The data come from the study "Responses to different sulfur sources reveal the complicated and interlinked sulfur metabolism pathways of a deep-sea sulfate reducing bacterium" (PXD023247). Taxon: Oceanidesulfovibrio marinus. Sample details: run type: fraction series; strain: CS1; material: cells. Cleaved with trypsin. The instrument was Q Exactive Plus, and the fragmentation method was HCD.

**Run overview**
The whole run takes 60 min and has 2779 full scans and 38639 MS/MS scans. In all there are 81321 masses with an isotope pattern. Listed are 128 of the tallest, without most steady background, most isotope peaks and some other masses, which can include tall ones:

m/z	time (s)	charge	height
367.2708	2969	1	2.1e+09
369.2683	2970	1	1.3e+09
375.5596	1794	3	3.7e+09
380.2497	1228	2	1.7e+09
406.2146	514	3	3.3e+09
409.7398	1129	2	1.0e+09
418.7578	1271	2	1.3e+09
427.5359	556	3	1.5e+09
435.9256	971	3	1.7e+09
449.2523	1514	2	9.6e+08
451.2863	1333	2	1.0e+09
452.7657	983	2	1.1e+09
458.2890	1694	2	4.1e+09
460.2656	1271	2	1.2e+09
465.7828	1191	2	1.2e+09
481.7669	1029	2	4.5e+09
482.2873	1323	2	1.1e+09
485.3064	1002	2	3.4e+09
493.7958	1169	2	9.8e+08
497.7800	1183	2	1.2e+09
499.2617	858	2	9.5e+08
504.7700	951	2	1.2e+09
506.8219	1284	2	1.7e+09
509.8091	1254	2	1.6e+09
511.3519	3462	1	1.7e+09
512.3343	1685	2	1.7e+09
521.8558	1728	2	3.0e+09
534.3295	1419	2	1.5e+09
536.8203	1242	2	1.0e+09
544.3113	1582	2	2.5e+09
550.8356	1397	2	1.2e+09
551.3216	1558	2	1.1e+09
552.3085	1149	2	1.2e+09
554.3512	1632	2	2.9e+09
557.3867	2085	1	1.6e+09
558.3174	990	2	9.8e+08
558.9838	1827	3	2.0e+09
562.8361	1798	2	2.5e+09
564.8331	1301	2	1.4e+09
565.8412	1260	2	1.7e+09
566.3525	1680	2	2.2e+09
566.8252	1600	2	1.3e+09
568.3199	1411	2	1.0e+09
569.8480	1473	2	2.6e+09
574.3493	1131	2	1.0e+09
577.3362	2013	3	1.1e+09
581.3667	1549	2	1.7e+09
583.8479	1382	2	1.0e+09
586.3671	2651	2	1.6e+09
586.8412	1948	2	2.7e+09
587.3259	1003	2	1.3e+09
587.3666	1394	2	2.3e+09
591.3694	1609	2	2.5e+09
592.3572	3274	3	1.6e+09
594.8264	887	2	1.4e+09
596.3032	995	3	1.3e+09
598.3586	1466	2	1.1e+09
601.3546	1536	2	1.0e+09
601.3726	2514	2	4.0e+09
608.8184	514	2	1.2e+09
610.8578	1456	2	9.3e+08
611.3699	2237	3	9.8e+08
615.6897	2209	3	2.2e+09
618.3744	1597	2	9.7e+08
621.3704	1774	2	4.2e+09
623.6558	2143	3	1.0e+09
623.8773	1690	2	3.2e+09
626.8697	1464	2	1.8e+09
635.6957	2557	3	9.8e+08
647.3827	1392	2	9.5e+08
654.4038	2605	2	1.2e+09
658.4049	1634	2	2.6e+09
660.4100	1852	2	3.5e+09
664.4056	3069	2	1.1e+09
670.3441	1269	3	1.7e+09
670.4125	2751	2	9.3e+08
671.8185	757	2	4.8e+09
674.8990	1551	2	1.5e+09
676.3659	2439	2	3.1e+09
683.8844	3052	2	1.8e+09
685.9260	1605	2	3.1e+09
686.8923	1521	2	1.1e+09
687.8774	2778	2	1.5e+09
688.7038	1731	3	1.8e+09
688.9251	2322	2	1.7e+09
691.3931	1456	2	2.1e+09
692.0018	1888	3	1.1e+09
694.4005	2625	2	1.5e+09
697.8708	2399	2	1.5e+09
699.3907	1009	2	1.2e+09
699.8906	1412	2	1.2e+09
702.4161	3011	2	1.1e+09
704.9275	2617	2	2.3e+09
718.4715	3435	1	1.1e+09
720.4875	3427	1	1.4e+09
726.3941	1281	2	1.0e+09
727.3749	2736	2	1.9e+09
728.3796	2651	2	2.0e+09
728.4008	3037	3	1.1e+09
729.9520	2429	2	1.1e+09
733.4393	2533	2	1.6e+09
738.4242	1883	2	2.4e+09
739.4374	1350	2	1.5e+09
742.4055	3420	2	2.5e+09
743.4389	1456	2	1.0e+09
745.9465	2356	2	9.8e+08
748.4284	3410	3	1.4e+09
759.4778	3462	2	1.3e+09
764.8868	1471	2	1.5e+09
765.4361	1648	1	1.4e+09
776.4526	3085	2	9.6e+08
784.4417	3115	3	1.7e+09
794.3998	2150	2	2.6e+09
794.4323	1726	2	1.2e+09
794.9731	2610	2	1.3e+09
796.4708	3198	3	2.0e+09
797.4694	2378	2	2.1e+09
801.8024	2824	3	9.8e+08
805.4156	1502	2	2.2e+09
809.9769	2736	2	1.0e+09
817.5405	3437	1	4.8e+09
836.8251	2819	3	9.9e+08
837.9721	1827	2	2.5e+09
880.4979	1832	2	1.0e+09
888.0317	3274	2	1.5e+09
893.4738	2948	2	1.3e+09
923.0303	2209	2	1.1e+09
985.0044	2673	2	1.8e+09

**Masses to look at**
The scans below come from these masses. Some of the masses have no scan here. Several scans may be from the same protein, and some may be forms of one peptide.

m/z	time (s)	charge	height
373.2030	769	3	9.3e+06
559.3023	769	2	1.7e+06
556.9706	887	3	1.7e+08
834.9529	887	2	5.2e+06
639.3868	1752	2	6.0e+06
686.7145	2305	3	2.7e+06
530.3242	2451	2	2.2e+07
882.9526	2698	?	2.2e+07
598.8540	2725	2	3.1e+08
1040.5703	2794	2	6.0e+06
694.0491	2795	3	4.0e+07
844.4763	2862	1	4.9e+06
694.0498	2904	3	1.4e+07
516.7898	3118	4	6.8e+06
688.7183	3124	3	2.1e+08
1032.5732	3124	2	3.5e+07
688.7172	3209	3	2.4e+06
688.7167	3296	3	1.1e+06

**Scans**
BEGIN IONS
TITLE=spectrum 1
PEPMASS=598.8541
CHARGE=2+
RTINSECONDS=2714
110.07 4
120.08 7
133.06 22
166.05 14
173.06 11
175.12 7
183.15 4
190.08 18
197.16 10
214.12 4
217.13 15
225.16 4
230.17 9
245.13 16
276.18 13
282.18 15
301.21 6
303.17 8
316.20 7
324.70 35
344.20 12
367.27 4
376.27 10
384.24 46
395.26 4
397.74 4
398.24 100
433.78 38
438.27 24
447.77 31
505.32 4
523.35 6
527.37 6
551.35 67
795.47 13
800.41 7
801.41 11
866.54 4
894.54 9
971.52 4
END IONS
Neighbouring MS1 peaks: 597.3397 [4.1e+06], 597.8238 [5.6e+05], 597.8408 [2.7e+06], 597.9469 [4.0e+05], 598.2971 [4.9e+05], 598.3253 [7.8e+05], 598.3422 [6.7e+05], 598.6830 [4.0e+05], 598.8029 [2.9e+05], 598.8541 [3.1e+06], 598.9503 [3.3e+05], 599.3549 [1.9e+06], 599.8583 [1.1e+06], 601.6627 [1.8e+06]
Top candidate: [TMT6plex]-AHLPFVLGN [near certain]
From: Multidrug transporter (DQK91_16395, A0A6P1ZCX5)
Interpreted peaks:
b_5(2+): 398.24
b_3: 551.35
b_4(2+): 324.70
b_6(2+): 447.77
b_2: 438.27
y_1: 133.06
y_2: 190.08
PF internal: 245.13
PF-CO internal: 217.13
b_5: 795.47
PFV internal: 344.20
y_2-NH3: 173.06
whole tag: 230.17
b_6: 894.54
y_3: 303.17
Imm-F: 120.08
a_3: 523.35
b_1: 301.21
a_6: 866.54
Imm-H: 110.07

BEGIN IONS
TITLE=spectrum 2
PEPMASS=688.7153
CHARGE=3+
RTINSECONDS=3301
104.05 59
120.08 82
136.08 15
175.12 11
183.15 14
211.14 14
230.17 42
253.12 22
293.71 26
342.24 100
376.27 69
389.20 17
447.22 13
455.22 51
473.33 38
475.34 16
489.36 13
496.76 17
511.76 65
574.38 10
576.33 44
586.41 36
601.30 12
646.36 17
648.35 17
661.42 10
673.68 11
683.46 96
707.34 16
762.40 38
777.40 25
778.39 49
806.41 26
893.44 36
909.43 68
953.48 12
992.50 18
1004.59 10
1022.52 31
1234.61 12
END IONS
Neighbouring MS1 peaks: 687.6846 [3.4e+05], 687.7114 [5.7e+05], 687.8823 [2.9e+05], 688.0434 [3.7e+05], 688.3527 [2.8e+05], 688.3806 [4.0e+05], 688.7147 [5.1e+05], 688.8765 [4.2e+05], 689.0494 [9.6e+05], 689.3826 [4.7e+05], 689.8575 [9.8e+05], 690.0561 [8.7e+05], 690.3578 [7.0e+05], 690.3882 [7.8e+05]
Top candidate: [TMT6plex]-GFVDNMVAGGGFPPIK[TMT6plex] [near certain]
From: Multidrug transporter (DQK91_16395, A0A6P1ZCX5)
Interpreted peaks:
y_4(2+): 342.24
y_4: 683.46
Imm-F: 120.08
y_1: 376.27
Imm-M: 104.05
whole tag: 230.17
b_5: 762.40
b_6: 893.44
y_3: 586.41
y_3(2+): 293.71
b_7: 992.50
b_4: 648.35
PI-CO internal: 183.15
PI internal: 211.14
y_2: 489.36
b_11: 1234.61

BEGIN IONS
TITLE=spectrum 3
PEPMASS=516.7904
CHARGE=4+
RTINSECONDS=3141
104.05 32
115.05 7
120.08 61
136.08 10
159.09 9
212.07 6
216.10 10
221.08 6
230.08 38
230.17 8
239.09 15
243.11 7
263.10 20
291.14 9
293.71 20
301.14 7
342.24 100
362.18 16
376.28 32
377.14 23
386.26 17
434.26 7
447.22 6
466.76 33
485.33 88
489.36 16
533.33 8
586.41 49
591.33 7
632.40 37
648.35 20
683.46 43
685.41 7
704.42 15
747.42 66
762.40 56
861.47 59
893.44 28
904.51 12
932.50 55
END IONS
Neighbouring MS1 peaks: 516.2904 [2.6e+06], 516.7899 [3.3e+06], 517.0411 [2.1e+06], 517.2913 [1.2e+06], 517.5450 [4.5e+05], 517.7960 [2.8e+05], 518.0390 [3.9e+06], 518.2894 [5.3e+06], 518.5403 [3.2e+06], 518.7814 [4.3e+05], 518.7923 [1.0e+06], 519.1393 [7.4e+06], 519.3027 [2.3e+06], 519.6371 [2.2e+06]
Same neutral mass as scan 2, in a different charge state, but 3 min earlier. The peaks in common include scan 2's b_5, b_6, y_1, y_2, y_3, y_3(2+), y_4 and y_4(2+).
Top candidate: [TMT6plex]-GFVDNMVAGGGFPPIK[TMT6plex] [near certain]
From: Multidrug transporter (DQK91_16395, A0A6P1ZCX5)
Interpreted peaks:
y_4(2+): 342.24
Imm-F: 120.08
b_5: 762.40
y_3: 586.41
y_4: 683.46
DN internal: 230.08
y_1: 376.28
Imm-M: 104.05
b_6: 893.44
b_4: 648.35
y_3(2+): 293.71
y_2: 489.36
b_3: 533.33
whole tag: 230.17
GG internal: 115.05
b_2: 434.26
AGGG internal: 243.11

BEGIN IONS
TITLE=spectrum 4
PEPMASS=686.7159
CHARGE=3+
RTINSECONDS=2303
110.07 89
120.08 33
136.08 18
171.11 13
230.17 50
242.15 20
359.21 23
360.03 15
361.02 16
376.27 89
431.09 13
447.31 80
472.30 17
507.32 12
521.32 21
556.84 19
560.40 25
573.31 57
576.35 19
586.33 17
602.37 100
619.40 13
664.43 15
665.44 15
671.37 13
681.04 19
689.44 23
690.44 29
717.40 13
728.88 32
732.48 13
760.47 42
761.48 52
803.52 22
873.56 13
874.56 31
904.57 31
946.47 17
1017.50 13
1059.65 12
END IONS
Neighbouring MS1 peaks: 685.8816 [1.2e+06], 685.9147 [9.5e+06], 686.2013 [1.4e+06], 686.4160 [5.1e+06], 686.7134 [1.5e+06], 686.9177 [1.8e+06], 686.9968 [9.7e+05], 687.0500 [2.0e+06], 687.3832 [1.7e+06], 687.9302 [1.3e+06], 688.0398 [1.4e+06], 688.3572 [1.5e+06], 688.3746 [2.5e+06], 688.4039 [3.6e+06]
Top candidate: [TMT6plex]-ILYIATHANDDPEK[TMT6plex] [near certain]
From: Multidrug transporter (DQK91_16395, A0A6P1ZCX5)
Interpreted peaks:
y_3: 602.37
Imm-H: 110.07
y_1: 376.27
whole tag: 230.17
b_11(2+): 728.88
b_6: 904.57
b_5: 803.52
b_7(2+): 521.32
b_8(2+): 556.84
parent-NH3(3+): 681.04
Imm-Y: 136.08
y_6: 946.47
y_4: 717.40
b_3: 619.40
b_4: 732.48
y_7: 1017.50
b_10(2+): 671.37

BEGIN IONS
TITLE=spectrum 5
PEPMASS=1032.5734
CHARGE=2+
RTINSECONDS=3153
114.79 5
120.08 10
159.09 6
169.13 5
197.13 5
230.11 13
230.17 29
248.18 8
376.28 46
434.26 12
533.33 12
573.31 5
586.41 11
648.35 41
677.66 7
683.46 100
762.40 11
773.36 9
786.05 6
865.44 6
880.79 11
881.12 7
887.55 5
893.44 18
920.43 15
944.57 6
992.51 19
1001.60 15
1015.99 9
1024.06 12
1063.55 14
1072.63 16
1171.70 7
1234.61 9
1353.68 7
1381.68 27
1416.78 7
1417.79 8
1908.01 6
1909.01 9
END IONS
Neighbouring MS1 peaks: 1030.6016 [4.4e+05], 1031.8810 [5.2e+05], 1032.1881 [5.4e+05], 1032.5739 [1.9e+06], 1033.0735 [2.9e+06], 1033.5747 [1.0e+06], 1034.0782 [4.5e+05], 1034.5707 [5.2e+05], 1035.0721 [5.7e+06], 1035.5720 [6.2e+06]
Same neutral mass as scan 3, in a different charge state and at about the same time. Shared peaks include scan 3's b_2, b_3, b_4, b_5, b_6, y_1, y_3 and y_4.
Top candidate: [TMT6plex]-GFVDNMVAGGGFPPIK[TMT6plex] [near certain]
From: Multidrug transporter (DQK91_16395, A0A6P1ZCX5)
Interpreted peaks:
y_4: 683.46
y_1: 376.28
b_4: 648.35
whole tag: 230.17
b_12: 1381.68
b_7: 992.51
b_6: 893.44
y_9: 1072.63
y_8: 1001.60
b_8: 1063.55
b_2: 434.26
parent-NH3(2+): 1024.06
b_3: 533.33
b_5: 762.40
y_3: 586.41
Imm-F: 120.08
b_11: 1234.61
y_12+i: 1417.79
a_12: 1353.68
y_12: 1416.78
y_10: 1171.70
y_7: 944.57
a_6: 865.44
y_6: 887.55

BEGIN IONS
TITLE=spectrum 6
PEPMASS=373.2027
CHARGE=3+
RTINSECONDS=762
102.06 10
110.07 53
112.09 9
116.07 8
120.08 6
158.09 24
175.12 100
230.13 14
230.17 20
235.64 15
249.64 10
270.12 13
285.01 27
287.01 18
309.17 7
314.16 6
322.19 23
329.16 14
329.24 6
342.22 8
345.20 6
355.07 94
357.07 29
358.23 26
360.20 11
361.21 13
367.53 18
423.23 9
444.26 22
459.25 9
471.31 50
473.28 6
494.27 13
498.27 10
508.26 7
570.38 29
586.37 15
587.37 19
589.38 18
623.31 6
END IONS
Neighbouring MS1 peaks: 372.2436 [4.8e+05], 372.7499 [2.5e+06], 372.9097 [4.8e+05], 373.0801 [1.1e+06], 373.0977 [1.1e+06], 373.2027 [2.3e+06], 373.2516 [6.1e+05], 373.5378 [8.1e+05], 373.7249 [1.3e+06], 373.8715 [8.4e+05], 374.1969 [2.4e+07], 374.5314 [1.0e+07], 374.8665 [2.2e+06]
Top candidate: [TMT6plex]-VDTNHFR [near certain]
From: Uncharacterized protein (DQK91_16125, A0A6P1ZEM2)
Interpreted peaks:
y_1: 175.12
Imm-H: 110.07
y_1-NH3: 158.09
y_2: 322.19
b_2: 444.26
whole tag: 230.17
parent-NH3(3+): 367.53
y_5-NH3(2+): 329.16
y_3(2+): 230.13
Imm-R-NH3: 112.09
y_3: 459.25
Imm-F: 120.08
b_1: 329.24

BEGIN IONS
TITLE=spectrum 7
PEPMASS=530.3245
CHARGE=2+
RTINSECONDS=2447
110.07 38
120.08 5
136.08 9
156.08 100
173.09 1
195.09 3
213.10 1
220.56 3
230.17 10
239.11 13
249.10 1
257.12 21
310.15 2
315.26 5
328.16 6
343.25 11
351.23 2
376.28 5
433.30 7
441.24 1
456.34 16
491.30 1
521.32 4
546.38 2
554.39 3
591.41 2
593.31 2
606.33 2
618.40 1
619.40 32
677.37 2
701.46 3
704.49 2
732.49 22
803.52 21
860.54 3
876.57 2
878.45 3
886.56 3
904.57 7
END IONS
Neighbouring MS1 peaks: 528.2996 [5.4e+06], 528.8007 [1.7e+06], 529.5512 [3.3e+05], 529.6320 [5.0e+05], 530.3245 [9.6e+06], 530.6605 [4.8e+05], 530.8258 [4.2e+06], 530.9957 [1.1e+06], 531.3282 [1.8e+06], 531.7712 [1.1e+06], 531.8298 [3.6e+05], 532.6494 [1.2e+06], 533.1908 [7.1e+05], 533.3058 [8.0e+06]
Compared with scan 4, the neutral mass is about 998.49 Da lighter. The peaks in common include scan 4's b_3, b_4, b_5 and b_6.
Top candidate: [TMT6plex]-ILYIATH [near certain]
From: Multidrug transporter (DQK91_16395, A0A6P1ZCX5)
Interpreted peaks:
y_1: 156.08
Imm-H: 110.07
b_3: 619.40
b_4: 732.49
y_2: 257.12
b_5: 803.52
b_2: 456.34
y_2-H2O: 239.11
b_1: 343.25
whole tag: 230.17
Imm-Y: 136.08
b_6: 904.57
y_3: 328.16
a_1: 315.26
parent-H2O(2+): 521.32
b_6-H2O: 886.56
a_3: 591.41
a_4: 704.49
a_6: 876.57
y_3-H2O: 310.15
y_4: 441.24
AT internal: 173.09

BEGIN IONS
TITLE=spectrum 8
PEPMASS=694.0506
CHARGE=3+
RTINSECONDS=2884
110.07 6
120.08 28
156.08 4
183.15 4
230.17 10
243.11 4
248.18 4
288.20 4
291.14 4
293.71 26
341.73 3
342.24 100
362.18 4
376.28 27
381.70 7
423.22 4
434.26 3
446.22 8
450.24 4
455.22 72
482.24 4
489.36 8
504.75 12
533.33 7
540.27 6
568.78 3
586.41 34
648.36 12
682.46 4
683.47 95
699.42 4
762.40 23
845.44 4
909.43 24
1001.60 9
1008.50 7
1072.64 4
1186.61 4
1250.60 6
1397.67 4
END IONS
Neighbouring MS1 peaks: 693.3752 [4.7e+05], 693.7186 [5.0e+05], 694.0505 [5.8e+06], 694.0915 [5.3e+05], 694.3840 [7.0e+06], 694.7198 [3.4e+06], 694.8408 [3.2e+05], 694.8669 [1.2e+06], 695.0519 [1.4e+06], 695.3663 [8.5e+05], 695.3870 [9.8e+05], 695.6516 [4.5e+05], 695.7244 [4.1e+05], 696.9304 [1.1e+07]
Relative to scan 3, the neutral mass is about 16.00 Da heavier. The peaks in common include that scan's b_4, b_5, y_1, y_2, y_3, y_3(2+), y_4 and y_4(2+). Shifted by that mass: scan 3's b_6 to 909.43.
Top candidate: [TMT6plex]-GFVDNM[Oxidation]VAGGGFPPIK[TMT6plex] [near certain]
From: Multidrug transporter (DQK91_16395, A0A6P1ZCX5)
Interpreted peaks:
y_4(2+): 342.24
y_4: 683.47
y_3: 586.41
Imm-F: 120.08
y_1: 376.28
y_3(2+): 293.71
b_6: 909.43
b_5: 762.40
b_4: 648.36
whole tag: 230.17
y_8: 1001.60
y_2: 489.36
b_3: 533.33
b_7: 1008.50
b_11: 1250.60
b_11-CH4SO: 1186.61
AGGG internal: 243.11
y_9: 1072.64
b_6-CH4SO: 845.44
b_12: 1397.67
b_2: 434.26

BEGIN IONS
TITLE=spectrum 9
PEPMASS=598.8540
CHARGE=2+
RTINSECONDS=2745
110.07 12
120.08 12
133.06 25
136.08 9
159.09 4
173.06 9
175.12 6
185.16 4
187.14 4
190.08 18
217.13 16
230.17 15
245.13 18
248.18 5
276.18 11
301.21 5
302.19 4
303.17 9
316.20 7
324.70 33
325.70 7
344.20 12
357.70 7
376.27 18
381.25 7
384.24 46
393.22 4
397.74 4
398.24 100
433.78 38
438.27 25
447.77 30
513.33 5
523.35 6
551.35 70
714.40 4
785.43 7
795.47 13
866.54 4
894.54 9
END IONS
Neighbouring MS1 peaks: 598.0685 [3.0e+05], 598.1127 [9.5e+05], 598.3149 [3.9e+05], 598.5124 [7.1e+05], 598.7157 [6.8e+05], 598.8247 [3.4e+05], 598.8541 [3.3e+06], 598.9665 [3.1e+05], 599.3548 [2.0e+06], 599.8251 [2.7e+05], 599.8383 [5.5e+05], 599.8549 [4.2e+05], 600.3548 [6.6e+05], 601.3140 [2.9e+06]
Same precursor as scan 1. Shared peaks include that scan's b_4(2+), b_5, b_5(2+), b_6, b_6(2+), y_1, y_2 and y_3.
Top candidate: [TMT6plex]-AHLPFVLGN [near certain]
From: Multidrug transporter (DQK91_16395, A0A6P1ZCX5)
Interpreted peaks:
b_5(2+): 398.24
b_3: 551.35
b_4(2+): 324.70
b_6(2+): 447.77
b_2: 438.27
y_1: 133.06
PF internal: 245.13
y_2: 190.08
PF-CO internal: 217.13
whole tag: 230.17
b_5: 795.47
Imm-F: 120.08
Imm-H: 110.07
PFV internal: 344.20
y_2-NH3: 173.06
y_3: 303.17
b_6: 894.54
a_3: 523.35
b_1: 301.21
a_6: 866.54

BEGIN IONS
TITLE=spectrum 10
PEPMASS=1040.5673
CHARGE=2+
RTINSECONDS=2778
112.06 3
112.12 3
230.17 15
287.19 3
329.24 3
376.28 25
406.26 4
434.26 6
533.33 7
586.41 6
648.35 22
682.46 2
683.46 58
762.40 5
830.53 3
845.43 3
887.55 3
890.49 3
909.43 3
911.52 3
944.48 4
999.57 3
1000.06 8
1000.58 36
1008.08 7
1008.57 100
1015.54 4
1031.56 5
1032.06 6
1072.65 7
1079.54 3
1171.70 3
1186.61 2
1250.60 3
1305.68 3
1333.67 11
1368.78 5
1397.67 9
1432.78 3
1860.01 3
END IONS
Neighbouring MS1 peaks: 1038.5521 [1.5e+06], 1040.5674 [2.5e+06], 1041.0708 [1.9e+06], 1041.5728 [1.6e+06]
The same neutral mass as scan 8, in a different charge state, but 2 min earlier. Recurring here: scan 8's b_4, b_5, b_6, b_11, b_12, y_1, y_3 and y_4.
Top candidate: [TMT6plex]-GFVDNM[Oxidation]VAGGGFPPIK[TMT6plex] [near certain]
From: Multidrug transporter (DQK91_16395, A0A6P1ZCX5)
Interpreted peaks:
parent-CH4SO(2+): 1008.57
y_4: 683.46
y_1: 376.28
b_4: 648.35
whole tag: 230.17
b_12-CH4SO: 1333.67
b_12: 1397.67
b_3: 533.33
parent-NH3(2+): 1032.06
b_2: 434.26
y_3: 586.41
b_5: 762.40
y_12-CH4SO: 1368.78
parent-H2O(2+): 1031.56
b_8-CH4SO: 1015.54
a_2: 406.26
b_6: 909.43
b_8: 1079.54
b_6-CH4SO: 845.43
y_12: 1432.78
b_1: 287.19
y_6: 887.55
b_11: 1250.60
y_5: 830.53
y_10: 1171.70
b_11-CH4SO: 1186.61

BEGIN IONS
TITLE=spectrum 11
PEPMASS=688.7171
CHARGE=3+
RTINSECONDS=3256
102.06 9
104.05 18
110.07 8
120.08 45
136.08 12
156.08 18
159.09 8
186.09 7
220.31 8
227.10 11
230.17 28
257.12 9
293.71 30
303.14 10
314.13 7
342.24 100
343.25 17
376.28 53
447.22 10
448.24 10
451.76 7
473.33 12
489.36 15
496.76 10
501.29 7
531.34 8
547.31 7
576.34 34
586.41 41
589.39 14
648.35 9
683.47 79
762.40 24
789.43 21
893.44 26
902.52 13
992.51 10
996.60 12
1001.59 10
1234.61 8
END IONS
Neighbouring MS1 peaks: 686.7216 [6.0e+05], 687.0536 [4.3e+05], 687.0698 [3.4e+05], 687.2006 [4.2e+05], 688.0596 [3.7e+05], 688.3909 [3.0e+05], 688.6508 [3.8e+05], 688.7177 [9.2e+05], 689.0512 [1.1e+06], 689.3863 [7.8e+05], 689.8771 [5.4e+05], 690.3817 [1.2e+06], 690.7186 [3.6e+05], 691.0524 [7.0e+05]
The same neutral mass as scan 5, in a different charge state, but 2 min later. The peaks in common include that scan's b_5, b_6, b_7, b_11, y_1, y_3, y_4 and y_8.
Top candidate: [TMT6plex]-GFVDNMVAGGGFPPIK[TMT6plex] [near certain]
From: Multidrug transporter (DQK91_16395, A0A6P1ZCX5)
Interpreted peaks:
y_4(2+): 342.24
y_4: 683.47
y_1: 376.28
Imm-F: 120.08
y_3: 586.41
y_3(2+): 293.71
whole tag: 230.17
b_6: 893.44
b_5: 762.40
Imm-M: 104.05
y_2: 489.36
b_7: 992.51
y_8: 1001.59
b_4: 648.35
b_11: 1234.61
AGG internal: 186.09

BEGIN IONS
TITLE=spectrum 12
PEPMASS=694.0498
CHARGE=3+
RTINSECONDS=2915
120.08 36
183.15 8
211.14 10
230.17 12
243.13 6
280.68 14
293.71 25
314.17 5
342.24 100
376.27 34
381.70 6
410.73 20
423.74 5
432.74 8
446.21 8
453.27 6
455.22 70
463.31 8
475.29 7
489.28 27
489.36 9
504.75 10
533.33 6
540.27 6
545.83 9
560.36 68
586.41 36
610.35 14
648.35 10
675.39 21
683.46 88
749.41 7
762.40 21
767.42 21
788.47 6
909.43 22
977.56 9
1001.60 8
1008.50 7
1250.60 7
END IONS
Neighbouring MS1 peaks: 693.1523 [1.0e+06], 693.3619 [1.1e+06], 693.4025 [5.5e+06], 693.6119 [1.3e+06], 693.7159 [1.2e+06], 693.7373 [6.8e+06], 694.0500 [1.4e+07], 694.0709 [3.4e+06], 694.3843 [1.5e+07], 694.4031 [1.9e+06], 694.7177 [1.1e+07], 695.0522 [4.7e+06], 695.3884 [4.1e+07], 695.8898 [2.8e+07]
The same precursor as scan 8. The peaks in common include scan 8's b_11, y_1, y_2, y_3, y_3(2+), y_4, y_4(2+) and y_8.
Top candidate: [TMT6plex]-GFVDNM[Oxidation]VAGGGFPPIK[TMT6plex] [near certain]
From: Multidrug transporter (DQK91_16395, A0A6P1ZCX5)
Interpreted peaks:
y_4(2+): 342.24
y_4: 683.46
Imm-F: 120.08
y_3: 586.41
y_1: 376.27
y_3(2+): 293.71
b_6: 909.43
b_5: 762.40
whole tag: 230.17
b_4: 648.35
PI internal: 211.14
y_2: 489.36
PI-CO internal: 183.15
y_8: 1001.60
b_11: 1250.60
b_7: 1008.50
b_3: 533.33
Probable second peptide in the scan: [TMT6plex]-HLDATPLLEAIDPSK[TMT6plex], 3+, precursor 693.40. Ions: y_2 463.31, y_3 560.36, y_4 675.39, b_5 767.42, y_5 788.47, b_7 977.56

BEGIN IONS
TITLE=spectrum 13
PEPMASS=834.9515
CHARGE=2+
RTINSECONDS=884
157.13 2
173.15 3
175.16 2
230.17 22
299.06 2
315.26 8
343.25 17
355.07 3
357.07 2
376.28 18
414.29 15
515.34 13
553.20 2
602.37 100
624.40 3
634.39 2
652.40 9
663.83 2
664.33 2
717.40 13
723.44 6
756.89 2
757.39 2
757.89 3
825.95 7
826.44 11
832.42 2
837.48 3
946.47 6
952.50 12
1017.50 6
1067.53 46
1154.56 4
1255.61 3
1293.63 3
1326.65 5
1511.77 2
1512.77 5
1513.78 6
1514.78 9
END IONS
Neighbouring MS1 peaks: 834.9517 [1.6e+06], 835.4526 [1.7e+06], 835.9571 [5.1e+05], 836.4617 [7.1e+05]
Against scan 4, this peptide measures about 389.24 Da lighter. Recurring here: scan 4's y_1, y_3, y_4, y_6 and y_7. Moved by the same mass: that scan's b_4 to 343.25 (b_1 here), b_5 to 414.29 (b_2 here), b_6 to 515.34 (b_3 here).
Top candidate: [TMT6plex]-IATHANDDPEK[TMT6plex] [near certain]
From: Multidrug transporter (DQK91_16395, A0A6P1ZCX5)
Interpreted peaks:
y_3: 602.37
b_8: 1067.53
whole tag: 230.17
y_1: 376.28
b_1: 343.25
b_2: 414.29
y_4: 717.40
b_3: 515.34
b_7: 952.50
parent-NH3(2+): 826.44
b_4: 652.40
a_1: 315.26
parent-H2O(2+): 825.95
y_7: 1017.50
b_5: 723.44
y_6: 946.47
y_10: 1326.65
y_8: 1154.56
y_9: 1255.61
b_10: 1293.63
a_4: 624.40
b_6: 837.48
y_10(2+)+i: 664.33
y_10(2+): 663.83
y_5: 832.42
b_4-H2O: 634.39

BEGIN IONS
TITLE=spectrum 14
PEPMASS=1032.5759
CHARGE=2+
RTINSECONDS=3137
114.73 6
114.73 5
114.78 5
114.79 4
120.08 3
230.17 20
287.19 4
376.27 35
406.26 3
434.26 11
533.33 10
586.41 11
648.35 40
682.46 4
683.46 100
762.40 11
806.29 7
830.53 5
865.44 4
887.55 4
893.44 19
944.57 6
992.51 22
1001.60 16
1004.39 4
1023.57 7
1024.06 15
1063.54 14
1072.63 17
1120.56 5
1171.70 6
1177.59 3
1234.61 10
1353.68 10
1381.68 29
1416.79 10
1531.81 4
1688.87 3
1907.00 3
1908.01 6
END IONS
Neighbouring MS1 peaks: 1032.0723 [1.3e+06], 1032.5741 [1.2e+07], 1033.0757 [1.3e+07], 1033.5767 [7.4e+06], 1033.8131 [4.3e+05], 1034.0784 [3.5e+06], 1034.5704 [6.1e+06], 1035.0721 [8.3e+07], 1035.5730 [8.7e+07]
Same neutral mass as scan 3, in a different charge state and at about the same time. The peaks in common include scan 3's b_2, b_3, b_4, b_5, b_6, y_1, y_3 and y_4.
Top candidate: [TMT6plex]-GFVDNMVAGGGFPPIK[TMT6plex] [near certain]
From: Multidrug transporter (DQK91_16395, A0A6P1ZCX5)
Interpreted peaks:
y_4: 683.46
b_4: 648.35
y_1: 376.27
b_12: 1381.68
b_7: 992.51
whole tag: 230.17
b_6: 893.44
y_9: 1072.63
y_8: 1001.60
parent-NH3(2+): 1024.06
b_8: 1063.54
b_5: 762.40
y_3: 586.41
b_2: 434.26
a_12: 1353.68
y_12: 1416.79
b_11: 1234.61
b_3: 533.33
parent-H2O(2+): 1023.57
y_10: 1171.70
y_7: 944.57
y_5: 830.53
b_9: 1120.56
a_6: 865.44
y_6: 887.55
b_1: 287.19
y_13: 1531.81
b_10: 1177.59
a_2: 406.26
Imm-F: 120.08
b_15: 1688.87

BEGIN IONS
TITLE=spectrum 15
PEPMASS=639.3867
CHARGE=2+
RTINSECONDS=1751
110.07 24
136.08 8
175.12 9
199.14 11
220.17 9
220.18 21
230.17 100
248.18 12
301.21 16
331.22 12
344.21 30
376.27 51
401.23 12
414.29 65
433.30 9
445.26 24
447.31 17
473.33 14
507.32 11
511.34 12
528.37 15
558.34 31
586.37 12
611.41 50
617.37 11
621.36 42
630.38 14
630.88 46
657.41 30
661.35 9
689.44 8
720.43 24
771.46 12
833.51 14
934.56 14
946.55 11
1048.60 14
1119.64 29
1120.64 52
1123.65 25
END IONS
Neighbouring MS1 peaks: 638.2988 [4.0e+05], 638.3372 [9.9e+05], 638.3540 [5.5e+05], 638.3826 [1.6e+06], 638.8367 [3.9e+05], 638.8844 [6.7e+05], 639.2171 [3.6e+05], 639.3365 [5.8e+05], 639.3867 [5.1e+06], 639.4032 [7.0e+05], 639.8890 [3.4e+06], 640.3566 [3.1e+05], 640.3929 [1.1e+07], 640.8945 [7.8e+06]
Top candidate: [TMT6plex]-NTLVNMK[TMT6plex] [near certain]
From: Uncharacterized protein (DQK91_16125, A0A6P1ZEM2)
Interpreted peaks:
whole tag: 230.17
y_1: 376.27
parent-NH3(2+): 630.88
y_3: 621.36
b_3: 558.34
b_4: 657.41
b_1: 344.21
b_2: 445.26
y_4: 720.43
y_6: 934.56
y_5: 833.51
parent-H2O(2+): 630.38
b_5: 771.46
y_2: 507.32

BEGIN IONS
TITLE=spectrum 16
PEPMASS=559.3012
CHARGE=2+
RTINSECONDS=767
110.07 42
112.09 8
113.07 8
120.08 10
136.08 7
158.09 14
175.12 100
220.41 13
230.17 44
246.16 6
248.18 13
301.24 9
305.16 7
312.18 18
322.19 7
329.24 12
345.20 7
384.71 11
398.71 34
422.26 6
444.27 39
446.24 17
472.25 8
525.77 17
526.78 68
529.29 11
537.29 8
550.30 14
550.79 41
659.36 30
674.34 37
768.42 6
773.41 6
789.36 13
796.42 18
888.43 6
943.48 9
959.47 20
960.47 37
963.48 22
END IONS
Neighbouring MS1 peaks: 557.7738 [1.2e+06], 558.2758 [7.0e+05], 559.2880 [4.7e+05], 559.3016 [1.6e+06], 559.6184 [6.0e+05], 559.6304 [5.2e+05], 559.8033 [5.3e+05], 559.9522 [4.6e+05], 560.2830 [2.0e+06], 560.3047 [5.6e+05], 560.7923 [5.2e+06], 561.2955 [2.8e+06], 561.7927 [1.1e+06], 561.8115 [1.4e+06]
The same neutral mass as scan 6, at another charge and at about the same time. Recurring here: scan 6's b_1, b_2, y_1 and y_2.
Top candidate: [TMT6plex]-VDTNHFR [very likely]
From: Uncharacterized protein (DQK91_16125, A0A6P1ZEM2)
Interpreted peaks:
y_1: 175.12
whole tag: 230.17
Imm-H: 110.07
parent-NH3(2+): 550.79
b_2: 444.27
y_5: 674.34
b_5(2+): 398.71
b_4: 659.36
b_5: 796.42
y_1-NH3: 158.09
parent-H2O(2+): 550.30
y_6: 789.36
b_1: 329.24
Imm-F: 120.08
b_6: 943.48
a_1: 301.24
b_6(2+): 472.25
Imm-R-NH3: 112.09
y_2: 322.19
y_2-NH3: 305.16
a_5: 768.42

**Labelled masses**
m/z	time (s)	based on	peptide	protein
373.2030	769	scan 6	[TMT6plex]-VDTNHFR	Uncharacterized protein (A0A6P1ZEM2)
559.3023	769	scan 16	[TMT6plex]-VDTNHFR	Uncharacterized protein (A0A6P1ZEM2)
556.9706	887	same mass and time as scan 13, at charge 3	[TMT6plex]-IATHANDDPEK[TMT6plex]	Multidrug transporter (A0A6P1ZCX5)
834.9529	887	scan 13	[TMT6plex]-IATHANDDPEK[TMT6plex]	Multidrug transporter (A0A6P1ZCX5)
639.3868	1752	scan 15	[TMT6plex]-NTLVNMK[TMT6plex]	Uncharacterized protein (A0A6P1ZEM2)
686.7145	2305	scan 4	[TMT6plex]-ILYIATHANDDPEK[TMT6plex]	Multidrug transporter (A0A6P1ZCX5)
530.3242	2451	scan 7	[TMT6plex]-ILYIATH	Multidrug transporter (A0A6P1ZCX5)
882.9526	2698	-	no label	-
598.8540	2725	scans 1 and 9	[TMT6plex]-AHLPFVLGN	Multidrug transporter (A0A6P1ZCX5)
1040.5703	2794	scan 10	[TMT6plex]-GFVDNM[Oxidation]VAGGGFPPIK[TMT6plex]	Multidrug transporter (A0A6P1ZCX5)
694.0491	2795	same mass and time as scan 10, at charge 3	[TMT6plex]-GFVDNM[Oxidation]VAGGGFPPIK[TMT6plex]	Multidrug transporter (A0A6P1ZCX5)
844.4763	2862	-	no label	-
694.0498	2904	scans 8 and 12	[TMT6plex]-GFVDNM[Oxidation]VAGGGFPPIK[TMT6plex]	Multidrug transporter (A0A6P1ZCX5)
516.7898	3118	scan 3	[TMT6plex]-GFVDNMVAGGGFPPIK[TMT6plex]	Multidrug transporter (A0A6P1ZCX5)
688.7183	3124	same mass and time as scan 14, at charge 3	[TMT6plex]-GFVDNMVAGGGFPPIK[TMT6plex]	Multidrug transporter (A0A6P1ZCX5)
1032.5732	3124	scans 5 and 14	[TMT6plex]-GFVDNMVAGGGFPPIK[TMT6plex]	Multidrug transporter (A0A6P1ZCX5)
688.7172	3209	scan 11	[TMT6plex]-GFVDNMVAGGGFPPIK[TMT6plex]	Multidrug transporter (A0A6P1ZCX5)
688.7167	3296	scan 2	[TMT6plex]-GFVDNMVAGGGFPPIK[TMT6plex]	Multidrug transporter (A0A6P1ZCX5)

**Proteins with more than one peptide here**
- Scans 1, 2, 3, 4, 5, 7, 8, 9, 10, 11, 12, 13 and 14: 5 peptides of Multidrug transporter (DQK91_16395, A0A6P1ZCX5). These scans cover residues 8-30 and 54-69 of its 124 residues.
- Scans 6, 15 and 16: 2 peptides of Uncharacterized protein (DQK91_16125, A0A6P1ZEM2). These scans cover residues 44-50 and 64-70 of its 96 residues.